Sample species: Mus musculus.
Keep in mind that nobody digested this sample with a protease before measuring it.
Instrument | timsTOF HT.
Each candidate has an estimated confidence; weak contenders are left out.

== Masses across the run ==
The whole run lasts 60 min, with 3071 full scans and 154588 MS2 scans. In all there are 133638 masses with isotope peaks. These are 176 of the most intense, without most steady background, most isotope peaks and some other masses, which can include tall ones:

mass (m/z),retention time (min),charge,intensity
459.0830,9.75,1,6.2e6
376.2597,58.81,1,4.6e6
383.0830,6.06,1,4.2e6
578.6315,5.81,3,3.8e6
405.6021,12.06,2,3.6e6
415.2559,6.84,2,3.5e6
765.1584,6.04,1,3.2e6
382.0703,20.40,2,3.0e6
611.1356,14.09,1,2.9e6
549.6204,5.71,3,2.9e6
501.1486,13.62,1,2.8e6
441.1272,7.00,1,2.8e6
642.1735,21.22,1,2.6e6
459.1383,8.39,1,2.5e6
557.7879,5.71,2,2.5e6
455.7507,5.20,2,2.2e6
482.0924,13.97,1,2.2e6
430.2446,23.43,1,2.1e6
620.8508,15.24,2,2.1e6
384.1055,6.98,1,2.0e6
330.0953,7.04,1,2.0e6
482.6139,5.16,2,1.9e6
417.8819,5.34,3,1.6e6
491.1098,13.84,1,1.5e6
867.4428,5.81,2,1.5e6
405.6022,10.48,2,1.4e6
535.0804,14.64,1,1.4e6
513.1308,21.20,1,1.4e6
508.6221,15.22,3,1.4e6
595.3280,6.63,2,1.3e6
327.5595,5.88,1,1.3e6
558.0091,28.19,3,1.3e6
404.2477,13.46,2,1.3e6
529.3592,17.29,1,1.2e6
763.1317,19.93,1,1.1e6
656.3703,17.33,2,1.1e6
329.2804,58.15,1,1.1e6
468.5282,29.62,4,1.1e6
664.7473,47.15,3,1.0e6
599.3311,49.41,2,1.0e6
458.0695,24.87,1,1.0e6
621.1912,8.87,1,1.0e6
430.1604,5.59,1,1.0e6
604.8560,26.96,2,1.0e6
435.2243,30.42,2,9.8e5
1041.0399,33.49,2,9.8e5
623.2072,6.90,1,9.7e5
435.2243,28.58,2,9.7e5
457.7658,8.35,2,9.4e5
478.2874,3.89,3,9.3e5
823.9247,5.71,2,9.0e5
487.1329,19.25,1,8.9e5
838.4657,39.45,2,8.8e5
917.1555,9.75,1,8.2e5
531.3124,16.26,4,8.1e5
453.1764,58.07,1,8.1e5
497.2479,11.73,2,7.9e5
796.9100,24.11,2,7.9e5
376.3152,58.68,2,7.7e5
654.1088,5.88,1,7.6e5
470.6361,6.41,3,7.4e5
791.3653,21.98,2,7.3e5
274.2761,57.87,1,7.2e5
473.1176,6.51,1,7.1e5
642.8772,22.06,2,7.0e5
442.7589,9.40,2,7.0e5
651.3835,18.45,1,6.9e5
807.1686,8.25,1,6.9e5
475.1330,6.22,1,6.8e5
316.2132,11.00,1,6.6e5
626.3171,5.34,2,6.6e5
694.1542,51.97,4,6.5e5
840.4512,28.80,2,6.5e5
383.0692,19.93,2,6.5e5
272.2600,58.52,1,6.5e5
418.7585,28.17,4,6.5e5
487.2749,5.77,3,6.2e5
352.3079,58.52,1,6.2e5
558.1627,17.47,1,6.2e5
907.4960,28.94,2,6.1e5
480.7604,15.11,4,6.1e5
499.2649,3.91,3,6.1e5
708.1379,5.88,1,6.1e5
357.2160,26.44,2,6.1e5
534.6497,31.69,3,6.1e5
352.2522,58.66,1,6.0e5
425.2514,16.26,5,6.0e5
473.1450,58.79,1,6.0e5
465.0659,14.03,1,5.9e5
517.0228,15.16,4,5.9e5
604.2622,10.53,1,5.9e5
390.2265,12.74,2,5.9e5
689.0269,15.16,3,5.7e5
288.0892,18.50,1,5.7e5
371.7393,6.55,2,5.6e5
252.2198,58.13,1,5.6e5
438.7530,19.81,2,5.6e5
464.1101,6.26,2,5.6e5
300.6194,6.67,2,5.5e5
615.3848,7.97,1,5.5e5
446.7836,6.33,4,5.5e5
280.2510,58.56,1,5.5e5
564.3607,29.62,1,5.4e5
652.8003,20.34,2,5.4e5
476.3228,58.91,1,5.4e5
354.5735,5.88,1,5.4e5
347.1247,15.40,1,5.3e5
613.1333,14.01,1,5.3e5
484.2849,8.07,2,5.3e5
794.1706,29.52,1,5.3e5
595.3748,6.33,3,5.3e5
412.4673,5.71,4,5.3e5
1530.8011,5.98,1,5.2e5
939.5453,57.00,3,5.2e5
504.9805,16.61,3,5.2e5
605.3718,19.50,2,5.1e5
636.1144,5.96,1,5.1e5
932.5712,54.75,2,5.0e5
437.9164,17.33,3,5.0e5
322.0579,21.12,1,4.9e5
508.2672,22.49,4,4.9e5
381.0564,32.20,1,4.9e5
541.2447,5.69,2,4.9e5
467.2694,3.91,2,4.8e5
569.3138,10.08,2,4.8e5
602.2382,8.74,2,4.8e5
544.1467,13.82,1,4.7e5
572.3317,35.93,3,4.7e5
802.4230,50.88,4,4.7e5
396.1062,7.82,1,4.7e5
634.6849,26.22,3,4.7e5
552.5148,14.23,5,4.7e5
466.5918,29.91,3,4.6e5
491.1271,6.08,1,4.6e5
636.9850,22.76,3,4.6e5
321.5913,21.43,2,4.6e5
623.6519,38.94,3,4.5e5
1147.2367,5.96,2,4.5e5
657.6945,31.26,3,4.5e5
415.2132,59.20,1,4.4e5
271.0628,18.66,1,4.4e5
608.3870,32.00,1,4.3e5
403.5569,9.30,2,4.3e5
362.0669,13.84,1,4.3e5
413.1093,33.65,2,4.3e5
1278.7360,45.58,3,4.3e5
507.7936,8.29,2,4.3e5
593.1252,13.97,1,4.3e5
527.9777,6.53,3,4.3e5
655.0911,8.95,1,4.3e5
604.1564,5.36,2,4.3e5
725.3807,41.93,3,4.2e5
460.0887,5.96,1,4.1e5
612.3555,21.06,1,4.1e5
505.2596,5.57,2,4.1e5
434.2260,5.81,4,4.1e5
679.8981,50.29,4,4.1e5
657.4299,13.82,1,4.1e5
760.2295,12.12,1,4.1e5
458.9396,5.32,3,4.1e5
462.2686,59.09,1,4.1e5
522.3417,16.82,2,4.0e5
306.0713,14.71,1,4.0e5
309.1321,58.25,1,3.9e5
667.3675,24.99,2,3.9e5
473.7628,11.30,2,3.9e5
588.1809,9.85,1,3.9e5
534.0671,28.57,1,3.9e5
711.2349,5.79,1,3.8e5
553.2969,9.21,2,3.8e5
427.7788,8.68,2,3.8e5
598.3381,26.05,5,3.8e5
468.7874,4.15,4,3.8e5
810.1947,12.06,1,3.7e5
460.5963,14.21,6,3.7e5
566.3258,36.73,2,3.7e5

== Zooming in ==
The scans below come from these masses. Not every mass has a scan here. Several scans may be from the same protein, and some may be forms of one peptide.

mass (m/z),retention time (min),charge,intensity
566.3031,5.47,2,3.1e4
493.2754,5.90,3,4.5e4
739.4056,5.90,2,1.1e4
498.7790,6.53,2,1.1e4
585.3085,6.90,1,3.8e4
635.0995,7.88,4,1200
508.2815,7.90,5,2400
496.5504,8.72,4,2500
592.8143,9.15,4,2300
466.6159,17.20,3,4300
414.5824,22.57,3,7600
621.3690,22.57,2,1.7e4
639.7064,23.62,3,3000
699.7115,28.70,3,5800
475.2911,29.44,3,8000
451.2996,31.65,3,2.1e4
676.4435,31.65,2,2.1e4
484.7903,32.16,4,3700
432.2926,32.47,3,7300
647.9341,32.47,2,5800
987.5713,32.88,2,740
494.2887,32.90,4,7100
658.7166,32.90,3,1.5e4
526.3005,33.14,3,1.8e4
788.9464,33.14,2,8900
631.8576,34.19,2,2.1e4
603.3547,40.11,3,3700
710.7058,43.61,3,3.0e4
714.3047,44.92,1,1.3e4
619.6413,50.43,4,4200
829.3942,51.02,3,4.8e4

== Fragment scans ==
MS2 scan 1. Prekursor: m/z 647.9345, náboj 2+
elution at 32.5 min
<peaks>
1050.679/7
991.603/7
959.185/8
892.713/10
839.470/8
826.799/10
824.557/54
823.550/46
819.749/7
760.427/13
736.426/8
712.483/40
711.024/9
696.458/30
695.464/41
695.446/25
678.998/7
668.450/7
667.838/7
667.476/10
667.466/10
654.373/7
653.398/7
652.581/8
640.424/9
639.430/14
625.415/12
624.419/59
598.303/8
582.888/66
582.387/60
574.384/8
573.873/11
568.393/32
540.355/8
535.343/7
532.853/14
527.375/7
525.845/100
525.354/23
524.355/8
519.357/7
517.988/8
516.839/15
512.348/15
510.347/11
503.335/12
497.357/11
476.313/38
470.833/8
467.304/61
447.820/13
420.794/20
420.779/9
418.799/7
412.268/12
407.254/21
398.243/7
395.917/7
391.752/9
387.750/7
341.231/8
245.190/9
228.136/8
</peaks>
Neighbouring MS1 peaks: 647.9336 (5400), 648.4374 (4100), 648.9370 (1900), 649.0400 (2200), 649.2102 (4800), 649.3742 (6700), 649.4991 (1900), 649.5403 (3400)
Peak identities: internal QV (228.14), y2 (245.19), b3 (341.23), b4 (412.27), b9-H2O(2+) (467.30), b9(2+) (476.31), a5 (497.36), b10-H2O(2+) (516.84), b5 (525.35), b10(2+) (525.85), b11-NH3(2+) (573.87), b11(2+) (582.39), b11(2+)+i (582.89), b6 (624.42), prec-NH3(2+) (639.43), a7 (667.47), b7 (695.46), b8 (823.55), b10 (1050.68)
Hits:
- RLAAIVAKQVLL	high
Source protein: Large ribosomal subunit protein uL13 (Rpl13a, P19253)

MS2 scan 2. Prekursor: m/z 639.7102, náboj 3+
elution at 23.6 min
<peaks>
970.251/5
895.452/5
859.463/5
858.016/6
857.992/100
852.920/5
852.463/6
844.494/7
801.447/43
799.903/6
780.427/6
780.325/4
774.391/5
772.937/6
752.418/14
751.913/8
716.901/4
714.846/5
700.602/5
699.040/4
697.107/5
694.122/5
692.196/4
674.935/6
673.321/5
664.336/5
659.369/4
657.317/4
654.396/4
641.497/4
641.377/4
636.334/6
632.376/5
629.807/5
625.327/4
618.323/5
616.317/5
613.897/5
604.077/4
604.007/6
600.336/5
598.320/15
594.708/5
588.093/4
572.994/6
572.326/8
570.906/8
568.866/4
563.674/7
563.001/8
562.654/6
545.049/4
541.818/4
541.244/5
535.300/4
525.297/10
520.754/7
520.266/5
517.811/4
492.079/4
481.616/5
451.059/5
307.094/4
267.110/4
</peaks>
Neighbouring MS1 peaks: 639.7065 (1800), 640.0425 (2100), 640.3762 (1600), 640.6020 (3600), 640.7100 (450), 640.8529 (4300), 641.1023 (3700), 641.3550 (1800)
Peak identities: b6 (664.34), b14(2+) (751.91), b14(2+)+i (752.42), b7-H2O (774.39), b15(2+) (801.45), b16(2+) (857.99)
Hits:
- GIHEQVQKARLQGGVLLA	low
Source protein: Lysosomal acid phosphatase (Acp2, P24638), if the peptide is right

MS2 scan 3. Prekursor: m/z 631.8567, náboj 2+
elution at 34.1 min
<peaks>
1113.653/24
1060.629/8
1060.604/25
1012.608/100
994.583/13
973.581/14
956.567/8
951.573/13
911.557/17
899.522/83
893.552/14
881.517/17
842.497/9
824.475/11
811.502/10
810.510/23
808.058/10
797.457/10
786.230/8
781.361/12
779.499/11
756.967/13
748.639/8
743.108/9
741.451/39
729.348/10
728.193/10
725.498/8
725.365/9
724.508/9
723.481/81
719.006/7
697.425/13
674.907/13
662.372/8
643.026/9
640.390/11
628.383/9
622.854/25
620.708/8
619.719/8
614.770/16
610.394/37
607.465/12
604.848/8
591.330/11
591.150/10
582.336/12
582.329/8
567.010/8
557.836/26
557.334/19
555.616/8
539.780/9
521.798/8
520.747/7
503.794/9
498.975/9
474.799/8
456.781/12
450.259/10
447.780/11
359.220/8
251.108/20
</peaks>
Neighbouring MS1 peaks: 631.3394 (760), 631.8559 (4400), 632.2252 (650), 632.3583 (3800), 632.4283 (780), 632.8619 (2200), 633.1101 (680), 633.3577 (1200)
Peak identities: y2 (251.11), b9(2+) (450.26), y10-H2O(2+) (521.80), b11(2+) (557.33), internal PKLITG (610.39), prec-H2O(2+) (622.85), b7 (741.45), b8-H2O (824.48), b8 (842.50), b9-H2O (881.52), b9 (899.52), y9-NH3 (956.57), y9 (973.58), b10-H2O (994.58), b10 (1012.61), y10 (1060.60), b11 (1113.65)
Hits:
- TTSPKLITGLTM	high
Source protein: NADH-ubiquinone oxidoreductase chain 4 (Mtnd4, P03911)

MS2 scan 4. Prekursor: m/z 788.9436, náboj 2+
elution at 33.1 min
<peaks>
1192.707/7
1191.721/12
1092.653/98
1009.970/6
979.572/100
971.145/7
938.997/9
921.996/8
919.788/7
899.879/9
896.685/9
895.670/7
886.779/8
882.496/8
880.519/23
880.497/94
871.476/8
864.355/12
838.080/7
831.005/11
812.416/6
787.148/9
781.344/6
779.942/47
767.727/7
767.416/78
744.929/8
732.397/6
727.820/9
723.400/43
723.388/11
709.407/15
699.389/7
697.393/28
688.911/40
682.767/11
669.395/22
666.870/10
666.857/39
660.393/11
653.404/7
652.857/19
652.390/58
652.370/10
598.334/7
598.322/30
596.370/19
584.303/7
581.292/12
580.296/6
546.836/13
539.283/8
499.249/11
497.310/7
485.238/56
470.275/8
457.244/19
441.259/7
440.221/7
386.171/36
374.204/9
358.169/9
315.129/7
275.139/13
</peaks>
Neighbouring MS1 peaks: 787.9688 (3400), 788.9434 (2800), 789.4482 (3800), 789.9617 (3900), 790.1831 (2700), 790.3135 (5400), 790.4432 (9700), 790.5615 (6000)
Peak identities: internal EGQ (315.13), b4 (386.17), a5 (457.24), b5 (485.24), y10(2+) (546.84), b6-NH3 (581.29), y11(2+) (596.37), b6 (598.32), y6 (652.39), y12(2+) (660.39), b13(2+) (666.86), a7 (669.40), y13(2+) (688.91), b7 (697.39), b14(2+) (723.40), y7 (767.42), prec-H2O(2+) (779.94), y8 (880.50), y9 (979.57), y10 (1092.65), y11 (1191.72)
Hits:
- AEGQVLVLDGRGHLL	high
Source protein: Large ribosomal subunit protein uL13 (Rpl13a, P19253)

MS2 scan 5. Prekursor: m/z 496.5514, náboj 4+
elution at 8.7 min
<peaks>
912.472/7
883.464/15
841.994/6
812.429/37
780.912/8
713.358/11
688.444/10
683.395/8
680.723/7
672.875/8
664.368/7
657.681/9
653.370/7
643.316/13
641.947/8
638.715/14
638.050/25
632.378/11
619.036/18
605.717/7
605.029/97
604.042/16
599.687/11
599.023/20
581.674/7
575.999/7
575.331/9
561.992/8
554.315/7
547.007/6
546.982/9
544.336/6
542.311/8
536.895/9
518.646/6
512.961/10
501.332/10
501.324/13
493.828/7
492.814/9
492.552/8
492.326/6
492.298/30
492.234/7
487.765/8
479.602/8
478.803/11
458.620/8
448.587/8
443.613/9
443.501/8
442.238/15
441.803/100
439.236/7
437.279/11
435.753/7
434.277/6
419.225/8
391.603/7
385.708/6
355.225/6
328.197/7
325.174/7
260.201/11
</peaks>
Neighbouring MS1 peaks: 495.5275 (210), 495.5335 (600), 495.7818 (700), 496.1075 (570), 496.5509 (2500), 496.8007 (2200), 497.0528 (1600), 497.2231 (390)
Peak identities: y2 (260.20), y13(3+) (434.28), y9(2+) (437.28), b9(2+) (442.24), prec-NH3(4+) (492.30), y10-H2O(2+) (492.33), prec-NH3(4+)+i (492.55), y10-NH3(2+) (492.81), y10(2+) (501.32), b17(3+) (542.31), b18(3+) (575.33), y18(3+) (605.03), y19(3+) (638.05), b7 (683.40), y7 (688.44), b8 (812.43), y17-NH3(2+) (841.99), b9 (883.46)
Hits:
- AVLRGDAEAVKGKGSGKVLK	high
Source protein: Legumain (Lgmn, O89017)

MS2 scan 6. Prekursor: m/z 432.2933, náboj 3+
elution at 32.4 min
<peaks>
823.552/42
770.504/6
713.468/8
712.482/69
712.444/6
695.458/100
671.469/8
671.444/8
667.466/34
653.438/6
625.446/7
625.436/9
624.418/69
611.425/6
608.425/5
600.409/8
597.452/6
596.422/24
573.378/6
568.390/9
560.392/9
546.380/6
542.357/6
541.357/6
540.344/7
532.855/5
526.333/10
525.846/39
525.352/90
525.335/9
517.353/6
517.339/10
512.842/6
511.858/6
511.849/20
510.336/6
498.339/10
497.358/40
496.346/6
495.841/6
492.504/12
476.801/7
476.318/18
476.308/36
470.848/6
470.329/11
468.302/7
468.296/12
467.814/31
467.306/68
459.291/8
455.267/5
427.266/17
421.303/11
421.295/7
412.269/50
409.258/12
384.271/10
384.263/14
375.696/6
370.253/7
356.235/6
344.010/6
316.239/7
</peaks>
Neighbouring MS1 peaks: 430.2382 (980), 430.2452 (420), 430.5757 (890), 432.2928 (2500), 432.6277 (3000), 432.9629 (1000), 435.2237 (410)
The same neutral mass as scan 1, in a different charge state and at about the same time. Shared peaks include scan 1's b4, b5, b6, b7, b8, b9(2+) and b10(2+).
Peak identities: a4 (384.27), b4 (412.27), internal VAKQ (427.27), b9-H2O(2+) (467.31), b9(2+) (476.31), a5 (497.36), b5 (525.35), b10(2+) (525.85), b11-H2O(2+) (573.38), a6 (596.42), y5 (600.41), b6 (624.42), a7 (667.47), y6 (671.44), b7 (695.46), y7 (770.50), b8 (823.55)
Hits:
- RLAAIVAKQVLL	high
Source protein: Large ribosomal subunit protein uL13 (Rpl13a, P19253)

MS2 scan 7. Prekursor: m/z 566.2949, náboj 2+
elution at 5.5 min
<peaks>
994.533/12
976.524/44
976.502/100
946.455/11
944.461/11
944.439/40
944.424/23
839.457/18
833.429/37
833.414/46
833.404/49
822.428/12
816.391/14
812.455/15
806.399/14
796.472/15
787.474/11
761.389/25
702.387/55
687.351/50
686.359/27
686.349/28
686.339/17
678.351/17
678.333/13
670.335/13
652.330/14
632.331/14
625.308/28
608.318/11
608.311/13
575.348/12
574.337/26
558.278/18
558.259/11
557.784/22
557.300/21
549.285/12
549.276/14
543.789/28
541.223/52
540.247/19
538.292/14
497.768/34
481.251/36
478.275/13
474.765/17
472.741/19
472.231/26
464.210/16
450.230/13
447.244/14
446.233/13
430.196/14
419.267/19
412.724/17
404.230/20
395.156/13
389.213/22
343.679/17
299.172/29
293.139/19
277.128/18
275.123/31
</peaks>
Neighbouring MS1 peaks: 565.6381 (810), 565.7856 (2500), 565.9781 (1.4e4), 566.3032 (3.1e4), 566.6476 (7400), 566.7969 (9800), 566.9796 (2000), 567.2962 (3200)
Peak identities: y2 (293.14), b3 (299.17), y5(2+) (343.68), internal QFK (404.23), y3 (430.20), b4 (446.23), y7(2+) (481.25), y4-H2O (540.25), y4-NH3 (541.22), prec-H2O(2+) (557.30), prec-NH3(2+) (557.78), y4 (558.26), b5 (574.34), y5 (686.35), b6 (702.39), y6-NH3 (816.39), b7-NH3 (822.43), y6 (833.41), b7 (839.46), y7-NH3 (944.44), b8 (976.50)
Hits:
- GLQFKQHHH	high
Source protein: NADH dehydrogenase [ubiquinone] iron-sulfur protein 6, mitochondrial (Ndufs6, P52503)

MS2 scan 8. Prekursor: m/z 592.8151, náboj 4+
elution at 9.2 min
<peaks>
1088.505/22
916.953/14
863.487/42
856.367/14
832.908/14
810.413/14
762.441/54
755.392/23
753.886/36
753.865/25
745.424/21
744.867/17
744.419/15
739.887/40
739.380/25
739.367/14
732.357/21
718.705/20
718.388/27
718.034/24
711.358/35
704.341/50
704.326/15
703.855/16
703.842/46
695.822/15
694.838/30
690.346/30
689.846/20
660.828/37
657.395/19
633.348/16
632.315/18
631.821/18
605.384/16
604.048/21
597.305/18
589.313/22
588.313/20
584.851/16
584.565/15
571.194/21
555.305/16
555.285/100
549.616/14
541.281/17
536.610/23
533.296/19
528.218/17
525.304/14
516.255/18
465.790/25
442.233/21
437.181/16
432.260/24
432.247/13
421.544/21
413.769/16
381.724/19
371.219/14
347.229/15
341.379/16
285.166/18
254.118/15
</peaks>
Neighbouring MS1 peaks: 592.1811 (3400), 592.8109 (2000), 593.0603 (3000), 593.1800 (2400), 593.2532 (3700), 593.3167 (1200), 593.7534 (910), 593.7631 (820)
Peak identities: b2 (285.17), y3 (347.23), y7(2+) (381.72), b11(3+) (421.54), y8(2+) (432.25), y10(2+) (525.30), b16(3+) (555.29), prec-H2O(4+) (588.31), b11(2+) (631.82), b13-H2O(2+) (694.84), b13(2+) (703.84), b13(2+)+i (704.34), y7-H2O (744.42), b14-NH3(2+) (744.87), y7-NH3 (745.42), y7 (762.44), y8 (863.49)
Hits:
- RQEPNRTPEPGGSVTGTEKKLS	fairly high
Source protein: Protein FAM210B, mitochondrial (Fam210b, Q9D8B6)

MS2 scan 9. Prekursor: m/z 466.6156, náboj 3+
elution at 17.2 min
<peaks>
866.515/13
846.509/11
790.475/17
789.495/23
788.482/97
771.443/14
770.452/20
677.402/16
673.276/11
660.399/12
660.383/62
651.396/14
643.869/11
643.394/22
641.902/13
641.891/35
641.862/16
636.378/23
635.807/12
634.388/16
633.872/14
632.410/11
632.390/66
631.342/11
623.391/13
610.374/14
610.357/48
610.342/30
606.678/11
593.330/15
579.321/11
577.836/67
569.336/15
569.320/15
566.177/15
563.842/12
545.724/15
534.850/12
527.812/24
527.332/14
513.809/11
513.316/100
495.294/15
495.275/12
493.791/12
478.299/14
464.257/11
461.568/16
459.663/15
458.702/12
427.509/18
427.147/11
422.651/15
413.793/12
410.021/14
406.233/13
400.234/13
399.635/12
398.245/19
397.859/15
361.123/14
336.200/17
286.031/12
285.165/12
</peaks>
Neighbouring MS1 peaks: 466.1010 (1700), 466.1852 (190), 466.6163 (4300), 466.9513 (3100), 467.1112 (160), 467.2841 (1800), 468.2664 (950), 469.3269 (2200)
Peak identities: y4-H2O (398.25), b4 (400.23), y5-H2O (495.29), b5 (513.32), b11-NH3(2+) (569.32), y11-NH3(2+) (569.34), b11(2+) (577.84), y6-NH3 (593.33), y6 (610.36), a6 (632.39), b12(2+) (641.89), b6 (660.38), b7-H2O (770.45), b7-NH3 (771.44), b7 (788.48)
Hits:
- RSVGLFKPPATKP	high
Source protein: Protein FAM210B, mitochondrial (Fam210b, Q9D8B6)

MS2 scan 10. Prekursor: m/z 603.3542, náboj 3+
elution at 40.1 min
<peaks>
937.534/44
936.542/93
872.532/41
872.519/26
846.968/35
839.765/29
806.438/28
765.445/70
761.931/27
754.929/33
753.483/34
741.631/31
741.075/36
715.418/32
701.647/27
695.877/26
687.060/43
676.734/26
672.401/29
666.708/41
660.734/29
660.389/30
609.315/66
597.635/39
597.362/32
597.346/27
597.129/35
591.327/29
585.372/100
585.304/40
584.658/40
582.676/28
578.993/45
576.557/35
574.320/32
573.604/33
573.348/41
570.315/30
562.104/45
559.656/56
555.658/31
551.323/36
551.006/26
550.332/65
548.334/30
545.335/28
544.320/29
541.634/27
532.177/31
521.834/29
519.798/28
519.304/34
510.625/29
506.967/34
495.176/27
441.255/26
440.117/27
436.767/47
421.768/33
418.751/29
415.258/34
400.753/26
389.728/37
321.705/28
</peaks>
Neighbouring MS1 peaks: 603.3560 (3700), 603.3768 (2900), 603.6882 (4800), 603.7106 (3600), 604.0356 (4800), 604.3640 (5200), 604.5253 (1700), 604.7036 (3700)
Peak identities: b8(2+) (436.77), y8(2+) (519.30), prec-H2O(3+) (597.35), b12(2+) (672.40), y12(2+) (754.93), b13(2+) (765.45), b8 (872.52), y7 (936.54)
Hits:
- SVLKNTKTPVKFWFL	fairly high
Source protein: UDP-glucose:glycoprotein glucosyltransferase 1 (Uggt1, Q6P5E4)

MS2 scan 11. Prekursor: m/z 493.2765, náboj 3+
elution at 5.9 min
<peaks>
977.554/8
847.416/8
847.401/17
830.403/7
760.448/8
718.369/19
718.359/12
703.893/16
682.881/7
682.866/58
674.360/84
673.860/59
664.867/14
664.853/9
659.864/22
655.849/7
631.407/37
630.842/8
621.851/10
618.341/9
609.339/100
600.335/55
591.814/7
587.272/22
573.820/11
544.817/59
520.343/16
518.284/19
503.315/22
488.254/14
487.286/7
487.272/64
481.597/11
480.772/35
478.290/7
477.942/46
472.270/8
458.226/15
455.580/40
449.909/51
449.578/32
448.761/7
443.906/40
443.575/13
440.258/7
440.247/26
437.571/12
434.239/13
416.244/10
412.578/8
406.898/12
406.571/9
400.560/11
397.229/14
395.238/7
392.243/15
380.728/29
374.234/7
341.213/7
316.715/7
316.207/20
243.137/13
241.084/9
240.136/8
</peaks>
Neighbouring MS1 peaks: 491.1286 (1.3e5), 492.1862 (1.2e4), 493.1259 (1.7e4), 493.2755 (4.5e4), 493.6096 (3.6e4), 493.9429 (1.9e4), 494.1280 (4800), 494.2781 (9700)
Peak identities: y2-H2O (243.14), b5(2+) (316.21), b6(2+) (380.73), b7(2+) (416.24), internal KEAE (458.23), b8(2+) (480.77), prec-H2O(3+) (487.27), y8(2+) (488.25), b4 (503.32), y4 (518.28), b9(2+) (544.82), b10-H2O(2+) (600.34), b10(2+) (609.34), b5 (631.41), b11-H2O(2+) (664.85), b11(2+) (673.86), b11(2+)+i (674.36), y11(2+) (703.89), y6 (718.36), b6 (760.45), y7 (847.40)
Hits:
- AFRKKEAEKEEL	high
Source protein: Endoplasmic reticulum resident protein 29 (Erp29, P57759)

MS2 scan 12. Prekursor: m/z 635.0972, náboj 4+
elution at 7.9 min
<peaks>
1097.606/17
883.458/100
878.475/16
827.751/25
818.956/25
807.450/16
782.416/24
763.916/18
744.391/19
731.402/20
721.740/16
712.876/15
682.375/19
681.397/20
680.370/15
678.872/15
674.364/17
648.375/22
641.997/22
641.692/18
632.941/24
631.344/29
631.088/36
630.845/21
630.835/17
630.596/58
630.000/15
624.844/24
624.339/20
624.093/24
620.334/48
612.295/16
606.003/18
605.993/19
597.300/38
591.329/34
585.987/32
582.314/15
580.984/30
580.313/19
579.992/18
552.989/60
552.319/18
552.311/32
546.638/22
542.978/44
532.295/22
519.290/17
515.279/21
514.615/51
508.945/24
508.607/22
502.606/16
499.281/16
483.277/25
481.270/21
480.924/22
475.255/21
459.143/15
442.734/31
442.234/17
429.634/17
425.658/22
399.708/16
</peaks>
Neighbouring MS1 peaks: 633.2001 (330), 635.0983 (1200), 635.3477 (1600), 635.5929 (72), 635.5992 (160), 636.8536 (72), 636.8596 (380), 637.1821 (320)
Peak identities: y8(2+) (442.23), b12(3+) (480.92), b13(3+) (514.62), internal EKKE (515.28), b14(3+) (552.31), b10-H2O(2+) (582.31), b15(3+) (585.99), b10(2+) (591.33), y5 (597.30), y16(3+) (624.34), prec-H2O(4+) (630.60), prec-NH3(4+) (630.84), prec-H2O(4+)+i (630.85), prec-NH3(4+)+i (631.09), prec-NH3(4+)+2i (631.34), y12(2+) (678.87), y7 (782.42), y14(2+) (807.45), b14-H2O(2+) (818.96), b15(2+) (878.48), y8 (883.46), y10 (1097.61)
Hits:
- RARPDAEKKEMKTITGKTFSSR	fairly high
Source protein: Actin-related protein 2/3 complex subunit 2 (Arpc2, Q9CVB6)

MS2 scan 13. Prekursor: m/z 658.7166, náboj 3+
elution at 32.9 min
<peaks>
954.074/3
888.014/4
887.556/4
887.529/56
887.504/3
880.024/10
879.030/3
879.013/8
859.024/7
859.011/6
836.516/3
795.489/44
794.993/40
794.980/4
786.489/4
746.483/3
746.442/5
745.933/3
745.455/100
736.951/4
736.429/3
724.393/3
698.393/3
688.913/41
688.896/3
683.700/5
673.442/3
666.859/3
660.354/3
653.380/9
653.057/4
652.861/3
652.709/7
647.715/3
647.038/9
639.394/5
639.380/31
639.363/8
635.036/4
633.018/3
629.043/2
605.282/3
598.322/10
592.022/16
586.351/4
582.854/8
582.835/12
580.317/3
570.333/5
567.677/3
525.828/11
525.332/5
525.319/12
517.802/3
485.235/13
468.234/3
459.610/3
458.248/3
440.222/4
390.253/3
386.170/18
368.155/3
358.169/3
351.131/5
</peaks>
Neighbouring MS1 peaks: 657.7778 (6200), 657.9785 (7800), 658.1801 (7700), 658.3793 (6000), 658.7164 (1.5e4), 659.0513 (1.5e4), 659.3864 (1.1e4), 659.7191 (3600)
Relative to scan 4, this peptide measures about 397.26 Da heavier. The peaks in common include that scan's b4, b5, b6 and b13(2+). Moved by the same mass, divided by the ion's charge: that scan's y10(2+) to 745.46 (y14(2+) here), y11(2+) to 794.98 (y15(2+) here), y12(2+) to 859.01 (y16(2+) here), y13(2+) to 887.53 (y17(2+) here).
Peak identities: b4-H2O (368.16), b4 (386.17), y7(2+) (390.25), b5 (485.24), y10(2+) (525.32), b6-H2O (580.32), y11(2+) (582.84), y17(3+) (592.02), b6 (598.32), y18(3+) (635.04), y12(2+) (639.38), prec-H2O(3+) (652.71), b13(2+) (666.86), y13(2+) (688.91), y14-NH3(2+) (736.95), y14(2+) (745.46), y15(2+) (794.98), y8 (836.52), y16(2+) (859.01), y17-NH3(2+) (879.01), y17(2+) (887.53)
Hits:
- AEGQVLVLDGRGHLLGRLA	high
Source protein: Large ribosomal subunit protein uL13 (Rpl13a, P19253)

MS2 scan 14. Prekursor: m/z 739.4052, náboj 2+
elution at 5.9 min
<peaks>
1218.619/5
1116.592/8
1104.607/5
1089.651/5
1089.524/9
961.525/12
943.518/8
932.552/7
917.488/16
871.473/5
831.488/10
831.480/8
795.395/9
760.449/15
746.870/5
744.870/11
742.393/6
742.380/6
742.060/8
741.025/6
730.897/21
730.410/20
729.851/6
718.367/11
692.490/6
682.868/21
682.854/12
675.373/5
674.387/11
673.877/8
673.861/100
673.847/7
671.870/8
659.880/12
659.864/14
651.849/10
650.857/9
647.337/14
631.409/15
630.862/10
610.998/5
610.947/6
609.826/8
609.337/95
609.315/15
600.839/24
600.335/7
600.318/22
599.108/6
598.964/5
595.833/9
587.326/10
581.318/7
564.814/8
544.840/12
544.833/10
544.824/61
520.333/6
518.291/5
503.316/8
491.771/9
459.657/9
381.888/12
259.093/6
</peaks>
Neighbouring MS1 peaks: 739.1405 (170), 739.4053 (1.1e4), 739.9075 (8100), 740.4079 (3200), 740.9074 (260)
Same neutral mass as scan 11, in a different charge state and at about the same time. Shared peaks include scan 11's b4, b5, b6, b9(2+), b10(2+), b11(2+), y4 and y6.
Peak identities: internal EE (259.09), b4 (503.32), y4 (518.29), b9(2+) (544.82), b10-H2O(2+) (600.34), b10-NH3(2+) (600.84), b10(2+) (609.34), b5 (631.41), y5 (647.34), b11(2+) (673.86), y6 (718.37), prec-H2O(2+) (730.41), prec-NH3(2+) (730.90), b6 (760.45), b7 (831.48), b8-NH3 (943.52)
Hits:
- AFRKKEAEKEEL	high
Source protein: Endoplasmic reticulum resident protein 29 (Erp29, P57759)

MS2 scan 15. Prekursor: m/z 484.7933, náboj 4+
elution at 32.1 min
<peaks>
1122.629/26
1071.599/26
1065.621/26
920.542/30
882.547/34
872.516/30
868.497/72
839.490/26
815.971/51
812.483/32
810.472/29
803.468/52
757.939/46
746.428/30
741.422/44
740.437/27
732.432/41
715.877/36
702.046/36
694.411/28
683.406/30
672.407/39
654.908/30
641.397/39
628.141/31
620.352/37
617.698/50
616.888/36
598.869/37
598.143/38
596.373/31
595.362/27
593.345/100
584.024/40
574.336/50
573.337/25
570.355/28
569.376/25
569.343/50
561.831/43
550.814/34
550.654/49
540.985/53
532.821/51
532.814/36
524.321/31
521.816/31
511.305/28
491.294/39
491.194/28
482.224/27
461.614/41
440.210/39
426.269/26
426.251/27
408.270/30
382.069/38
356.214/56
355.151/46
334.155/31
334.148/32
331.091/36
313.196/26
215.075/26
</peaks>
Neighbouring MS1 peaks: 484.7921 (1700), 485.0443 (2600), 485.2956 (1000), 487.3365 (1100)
Peak identities: y6-NH3(2+) (426.25), internal KTPV (426.27), b5-H2O (524.32), y8(2+) (532.82), y9-H2O(2+) (574.34), y14(3+) (584.02), y4 (593.35), b11(2+) (598.87), b12(2+) (672.41), y12-NH3(2+) (746.43), y13-NH3(2+) (810.47), y6 (868.50), b8 (872.52)
Hits:
- SVLKNTKTPVKFWFLK	fairly high
Source protein: UDP-glucose:glycoprotein glucosyltransferase 1 (Uggt1, Q6P5E4)

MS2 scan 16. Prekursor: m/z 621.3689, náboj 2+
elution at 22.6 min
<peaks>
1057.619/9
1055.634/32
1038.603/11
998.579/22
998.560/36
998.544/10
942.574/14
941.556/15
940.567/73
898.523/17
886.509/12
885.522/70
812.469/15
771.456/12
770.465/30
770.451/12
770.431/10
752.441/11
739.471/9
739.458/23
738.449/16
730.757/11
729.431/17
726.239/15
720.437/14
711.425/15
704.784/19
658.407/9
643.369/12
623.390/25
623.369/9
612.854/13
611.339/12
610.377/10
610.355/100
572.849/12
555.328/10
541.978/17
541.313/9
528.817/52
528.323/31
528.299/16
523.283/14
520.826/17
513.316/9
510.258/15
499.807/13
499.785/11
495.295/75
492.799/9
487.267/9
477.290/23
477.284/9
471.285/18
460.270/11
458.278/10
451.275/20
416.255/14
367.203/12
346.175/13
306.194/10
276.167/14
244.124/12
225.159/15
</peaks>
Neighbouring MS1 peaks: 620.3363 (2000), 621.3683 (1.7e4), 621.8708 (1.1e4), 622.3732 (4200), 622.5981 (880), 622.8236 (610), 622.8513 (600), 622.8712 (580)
Peak identities: y4 (416.26), y5-H2O (495.30), b10(2+) (499.79), y9(2+) (499.81), y10(2+) (528.32), b11-NH3(2+) (555.33), y6 (610.36), prec-NH3(2+) (612.85), b7-H2O (711.43), y7-H2O (720.44), b7 (729.43), y7 (738.45), y8 (885.52), b10 (998.56), y10-NH3 (1038.60), y10 (1055.63)
Hits:
- SVGLFKPPATKP	high
Source protein: Protein FAM210B, mitochondrial (Fam210b, Q9D8B6)

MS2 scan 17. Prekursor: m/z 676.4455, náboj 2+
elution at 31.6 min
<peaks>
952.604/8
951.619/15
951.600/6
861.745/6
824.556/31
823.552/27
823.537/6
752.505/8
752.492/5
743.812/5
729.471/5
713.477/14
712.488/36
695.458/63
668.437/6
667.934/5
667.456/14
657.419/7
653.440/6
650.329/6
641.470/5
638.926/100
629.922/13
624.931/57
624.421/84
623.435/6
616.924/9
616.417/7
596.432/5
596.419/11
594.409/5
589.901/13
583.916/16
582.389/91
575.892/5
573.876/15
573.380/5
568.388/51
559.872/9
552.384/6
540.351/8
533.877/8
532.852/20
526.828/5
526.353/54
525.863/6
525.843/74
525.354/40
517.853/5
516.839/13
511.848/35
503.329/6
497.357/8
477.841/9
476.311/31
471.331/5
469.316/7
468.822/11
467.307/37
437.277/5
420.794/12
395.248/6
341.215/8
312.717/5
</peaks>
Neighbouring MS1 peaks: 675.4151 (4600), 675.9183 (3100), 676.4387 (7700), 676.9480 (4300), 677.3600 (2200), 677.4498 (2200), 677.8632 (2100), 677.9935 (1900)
Compared with scan 6, this peptide measures about 57.02 Da heavier. Recurring here: scan 6's b5, b6, b7, b8, b9(2+) and b10(2+). Moved by the same mass: that scan's y5 to 657.42 (y6 here).
Peak identities: b6(2+) (312.72), b9-H2O(2+) (467.31), internal KQVL (469.32), b9(2+) (476.31), a5 (497.36), b10-H2O(2+) (516.84), b5 (525.35), b10(2+) (525.84), b11-H2O(2+) (573.38), b11-NH3(2+) (573.88), b11(2+) (582.39), b6 (624.42), b12-H2O(2+) (629.92), b12(2+) (638.93), y6 (657.42), prec-NH3(2+) (667.93), prec-NH3(2+)+i (668.44), b7 (695.46), b8 (823.55), b9 (951.62)
Hits:
- RLAAIVAKQVLLG	high
Source protein: Large ribosomal subunit protein uL13 (Rpl13a, P19253)

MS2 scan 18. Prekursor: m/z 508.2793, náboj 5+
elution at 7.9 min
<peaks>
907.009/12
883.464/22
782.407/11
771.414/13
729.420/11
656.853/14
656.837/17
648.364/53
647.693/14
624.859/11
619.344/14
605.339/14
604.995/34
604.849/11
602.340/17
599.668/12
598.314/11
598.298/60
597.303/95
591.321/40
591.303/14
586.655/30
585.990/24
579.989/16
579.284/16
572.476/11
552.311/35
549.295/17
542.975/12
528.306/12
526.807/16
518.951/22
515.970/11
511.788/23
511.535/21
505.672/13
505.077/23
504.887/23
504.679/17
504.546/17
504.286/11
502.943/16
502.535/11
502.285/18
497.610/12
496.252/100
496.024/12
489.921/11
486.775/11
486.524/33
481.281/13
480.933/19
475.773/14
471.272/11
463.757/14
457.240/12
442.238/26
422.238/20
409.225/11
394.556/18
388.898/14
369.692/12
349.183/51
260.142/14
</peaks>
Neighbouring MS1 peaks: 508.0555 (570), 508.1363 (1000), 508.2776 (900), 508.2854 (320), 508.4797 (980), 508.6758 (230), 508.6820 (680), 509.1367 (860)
Same neutral mass as scan 12, at another charge and at about the same time. The peaks in common include that scan's b10(2+), b12(3+), b14(3+), b15(3+), y5, y7, y8 and y8(2+).
Peak identities: internal MK (260.14), y3 (349.18), b10(3+) (394.56), y8(2+) (442.24), b12(3+) (480.93), y4 (496.25), prec-H2O(5+) (504.68), b9(2+) (526.81), y10(2+) (549.30), b14(3+) (552.31), y5-H2O (579.28), b15(3+) (585.99), b10(2+) (591.32), y5 (597.30), b16(3+) (605.00), b17(3+) (647.69), b11(2+) (656.84), b13(2+) (771.41), y7 (782.41), y8 (883.46), b16(2+) (907.01)
Hits:
- RARPDAEKKEMKTITGKTFSSR	high
Source protein: Actin-related protein 2/3 complex subunit 2 (Arpc2, Q9CVB6)

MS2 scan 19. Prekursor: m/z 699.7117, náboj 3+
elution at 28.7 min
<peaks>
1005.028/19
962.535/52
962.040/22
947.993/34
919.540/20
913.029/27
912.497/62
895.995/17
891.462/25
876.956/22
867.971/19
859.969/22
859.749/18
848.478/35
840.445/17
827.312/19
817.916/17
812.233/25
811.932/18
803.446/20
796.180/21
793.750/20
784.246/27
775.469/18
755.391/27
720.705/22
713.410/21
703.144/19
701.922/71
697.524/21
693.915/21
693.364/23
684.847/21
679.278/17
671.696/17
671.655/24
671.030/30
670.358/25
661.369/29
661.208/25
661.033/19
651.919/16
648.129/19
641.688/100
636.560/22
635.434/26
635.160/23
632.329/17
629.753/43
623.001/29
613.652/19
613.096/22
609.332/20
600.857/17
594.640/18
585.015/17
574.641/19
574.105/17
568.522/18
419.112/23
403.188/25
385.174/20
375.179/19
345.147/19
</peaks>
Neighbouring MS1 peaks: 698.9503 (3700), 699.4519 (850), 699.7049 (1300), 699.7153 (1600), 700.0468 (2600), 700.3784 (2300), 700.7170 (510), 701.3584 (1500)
Peak identities: b4-H2O (385.17), b4 (403.19), y16(3+) (641.69), y12(2+) (701.92), b15(2+) (891.46), y15(2+) (912.50), b16(2+) (947.99), y16(2+) (962.04)
Hits:
- SSVEYEPKEKTFDKILIA	fairly high
Source protein: Propionyl-CoA carboxylase alpha chain, mitochondrial (Pcca, Q91ZA3)

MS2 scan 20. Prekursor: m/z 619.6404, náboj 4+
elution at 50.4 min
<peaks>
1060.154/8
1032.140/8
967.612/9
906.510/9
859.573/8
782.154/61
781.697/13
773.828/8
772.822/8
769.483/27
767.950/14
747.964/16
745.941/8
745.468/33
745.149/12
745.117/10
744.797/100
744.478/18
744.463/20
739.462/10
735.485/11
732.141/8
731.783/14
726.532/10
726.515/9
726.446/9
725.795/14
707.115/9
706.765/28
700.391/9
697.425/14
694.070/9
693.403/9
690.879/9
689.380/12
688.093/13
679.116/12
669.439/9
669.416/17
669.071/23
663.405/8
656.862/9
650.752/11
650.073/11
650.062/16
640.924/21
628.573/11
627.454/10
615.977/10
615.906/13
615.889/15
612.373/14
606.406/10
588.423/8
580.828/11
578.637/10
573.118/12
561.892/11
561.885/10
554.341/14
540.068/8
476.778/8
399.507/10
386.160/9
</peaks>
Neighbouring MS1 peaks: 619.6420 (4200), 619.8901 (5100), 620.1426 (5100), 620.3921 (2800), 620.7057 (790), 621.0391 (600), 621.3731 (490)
Peak identities: b10(2+) (561.89), y5 (627.45), b12(2+) (640.92), b18(3+) (669.07), b19(3+) (706.77), b7-H2O (735.49), b20(3+) (744.46), b21(3+) (782.15)
Hits:
- GLLSILRKLKSAPDQEVRILLL	fairly high
Source protein: ADP-ribosylation factor-like protein 3 (Arl3, Q9WUL7)

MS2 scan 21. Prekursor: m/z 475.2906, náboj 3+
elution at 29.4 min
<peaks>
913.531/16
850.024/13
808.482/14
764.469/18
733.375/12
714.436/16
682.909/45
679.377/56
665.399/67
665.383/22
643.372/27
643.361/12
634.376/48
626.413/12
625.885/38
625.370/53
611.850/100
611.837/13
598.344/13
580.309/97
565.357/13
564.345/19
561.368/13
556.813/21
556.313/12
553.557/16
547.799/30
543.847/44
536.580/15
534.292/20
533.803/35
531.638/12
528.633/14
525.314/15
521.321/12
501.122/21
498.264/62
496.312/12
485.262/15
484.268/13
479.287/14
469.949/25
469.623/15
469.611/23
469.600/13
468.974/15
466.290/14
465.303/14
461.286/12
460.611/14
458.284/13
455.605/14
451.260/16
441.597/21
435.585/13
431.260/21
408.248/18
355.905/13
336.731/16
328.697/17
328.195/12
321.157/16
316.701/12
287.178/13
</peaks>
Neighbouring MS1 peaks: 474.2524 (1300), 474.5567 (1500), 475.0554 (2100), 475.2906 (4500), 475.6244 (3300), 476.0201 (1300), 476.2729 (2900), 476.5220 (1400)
Peak identities: y2-NH3 (321.16), y3 (451.26), prec-NH3(3+) (469.61), prec-NH3(3+)+i (469.95), y8-H2O(2+) (525.31), b9(2+) (543.85), y4 (564.35), b10(2+) (625.37), y10(2+) (634.38), b5-NH3 (643.37), y5 (665.40), y6 (764.47)
Hits:
- RSLRFVTLLYR	high
Source protein: Lysosomal acid phosphatase (Acp2, P24638)

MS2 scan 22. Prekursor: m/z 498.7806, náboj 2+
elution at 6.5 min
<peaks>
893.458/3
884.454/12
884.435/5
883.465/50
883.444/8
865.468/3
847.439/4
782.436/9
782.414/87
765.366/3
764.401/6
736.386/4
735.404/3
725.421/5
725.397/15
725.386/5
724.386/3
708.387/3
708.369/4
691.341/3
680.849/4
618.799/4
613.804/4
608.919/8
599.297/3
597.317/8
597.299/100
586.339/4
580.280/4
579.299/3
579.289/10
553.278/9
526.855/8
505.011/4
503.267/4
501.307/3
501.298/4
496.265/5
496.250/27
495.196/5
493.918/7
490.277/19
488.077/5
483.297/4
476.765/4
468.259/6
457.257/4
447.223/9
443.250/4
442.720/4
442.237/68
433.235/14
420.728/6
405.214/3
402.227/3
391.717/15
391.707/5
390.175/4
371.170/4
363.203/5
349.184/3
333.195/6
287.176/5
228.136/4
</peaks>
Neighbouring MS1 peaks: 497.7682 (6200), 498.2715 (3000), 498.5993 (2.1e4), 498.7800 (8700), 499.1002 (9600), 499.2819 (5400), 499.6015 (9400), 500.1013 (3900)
Against scan 12, the neutral mass is about 1540.81 Da lighter. Recurring here: that scan's y5, y7, y8 and y8(2+).
Peak identities: y3 (349.18), y6(2+) (363.20), y7(2+) (391.71), y8-H2O(2+) (433.24), y8(2+) (442.24), b5-H2O (483.30), y4 (496.25), b5 (501.31), y5-H2O (579.29), y5-NH3 (580.28), y5 (597.30), y6-NH3 (708.37), y6 (725.40), b7 (735.40), y7-H2O (764.40), y7 (782.41), y8-H2O (865.47), y8 (883.47)
Hits:
- ITGKTFSSR	high
Source protein: Actin-related protein 2/3 complex subunit 2 (Arpc2, Q9CVB6)

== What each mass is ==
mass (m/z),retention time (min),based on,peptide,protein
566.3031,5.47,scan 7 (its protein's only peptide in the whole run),GLQFKQHHH,Ndufs6 (rests on one peptide)
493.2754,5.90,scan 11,AFRKKEAEKEEL,Erp29
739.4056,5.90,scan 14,AFRKKEAEKEEL,Erp29
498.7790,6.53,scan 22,ITGKTFSSR,Arpc2
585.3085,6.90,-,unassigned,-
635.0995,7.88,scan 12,RARPDAEKKEMKTITGKTFSSR,Arpc2
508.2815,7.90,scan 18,RARPDAEKKEMKTITGKTFSSR,Arpc2
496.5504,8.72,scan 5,AVLRGDAEAVKGKGSGKVLK,Lgmn
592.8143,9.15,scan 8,RQEPNRTPEPGGSVTGTEKKLS,Fam210b
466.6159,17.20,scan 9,RSVGLFKPPATKP,Fam210b
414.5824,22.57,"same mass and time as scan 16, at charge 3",SVGLFKPPATKP,Fam210b
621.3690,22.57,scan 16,SVGLFKPPATKP,Fam210b
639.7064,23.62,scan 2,GIHEQVQKARLQGGVLLA (uncertain),"Acp2, if the peptide is right"
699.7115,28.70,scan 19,SSVEYEPKEKTFDKILIA,Pcca
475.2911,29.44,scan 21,RSLRFVTLLYR,Acp2
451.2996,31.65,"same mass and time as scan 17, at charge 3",RLAAIVAKQVLLG,Rpl13a
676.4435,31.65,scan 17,RLAAIVAKQVLLG,Rpl13a
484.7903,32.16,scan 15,SVLKNTKTPVKFWFLK,Uggt1
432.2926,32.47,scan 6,RLAAIVAKQVLL,Rpl13a
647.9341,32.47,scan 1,RLAAIVAKQVLL,Rpl13a
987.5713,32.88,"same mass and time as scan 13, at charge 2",AEGQVLVLDGRGHLLGRLA,Rpl13a
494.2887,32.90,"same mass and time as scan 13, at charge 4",AEGQVLVLDGRGHLLGRLA,Rpl13a
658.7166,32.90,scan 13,AEGQVLVLDGRGHLLGRLA,Rpl13a
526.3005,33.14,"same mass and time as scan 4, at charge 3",AEGQVLVLDGRGHLL,Rpl13a
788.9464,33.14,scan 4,AEGQVLVLDGRGHLL,Rpl13a
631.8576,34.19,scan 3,TTSPKLITGLTM,Mtnd4
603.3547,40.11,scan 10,SVLKNTKTPVKFWFL,Uggt1
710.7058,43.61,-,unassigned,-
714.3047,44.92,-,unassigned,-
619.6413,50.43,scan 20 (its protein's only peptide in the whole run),GLLSILRKLKSAPDQEVRILLL,Arl3 (rests on one peptide)
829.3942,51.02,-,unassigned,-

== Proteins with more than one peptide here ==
- Scans 1, 4, 6, 13 and 17: 4 peptides of Large ribosomal subunit protein uL13 (Rpl13a, P19253). These scans cover residues 2-30 of its 203 residues.
- Scans 8, 9 and 16: 3 peptides of Protein FAM210B, mitochondrial (Fam210b, Q9D8B6). These scans cover residues 61-82 and 178-190 of its 190 residues.
- Scans 10 and 15: 2 peptides of UDP-glucose:glycoprotein glucosyltransferase 1 (Uggt1, Q6P5E4). These scans cover residues 1277-1292 of its 1551 residues.
- Scans 12, 18 and 22: 2 peptides of Actin-related protein 2/3 complex subunit 2 (Arpc2, Q9CVB6). These scans cover residues 279-300 of its 300 residues.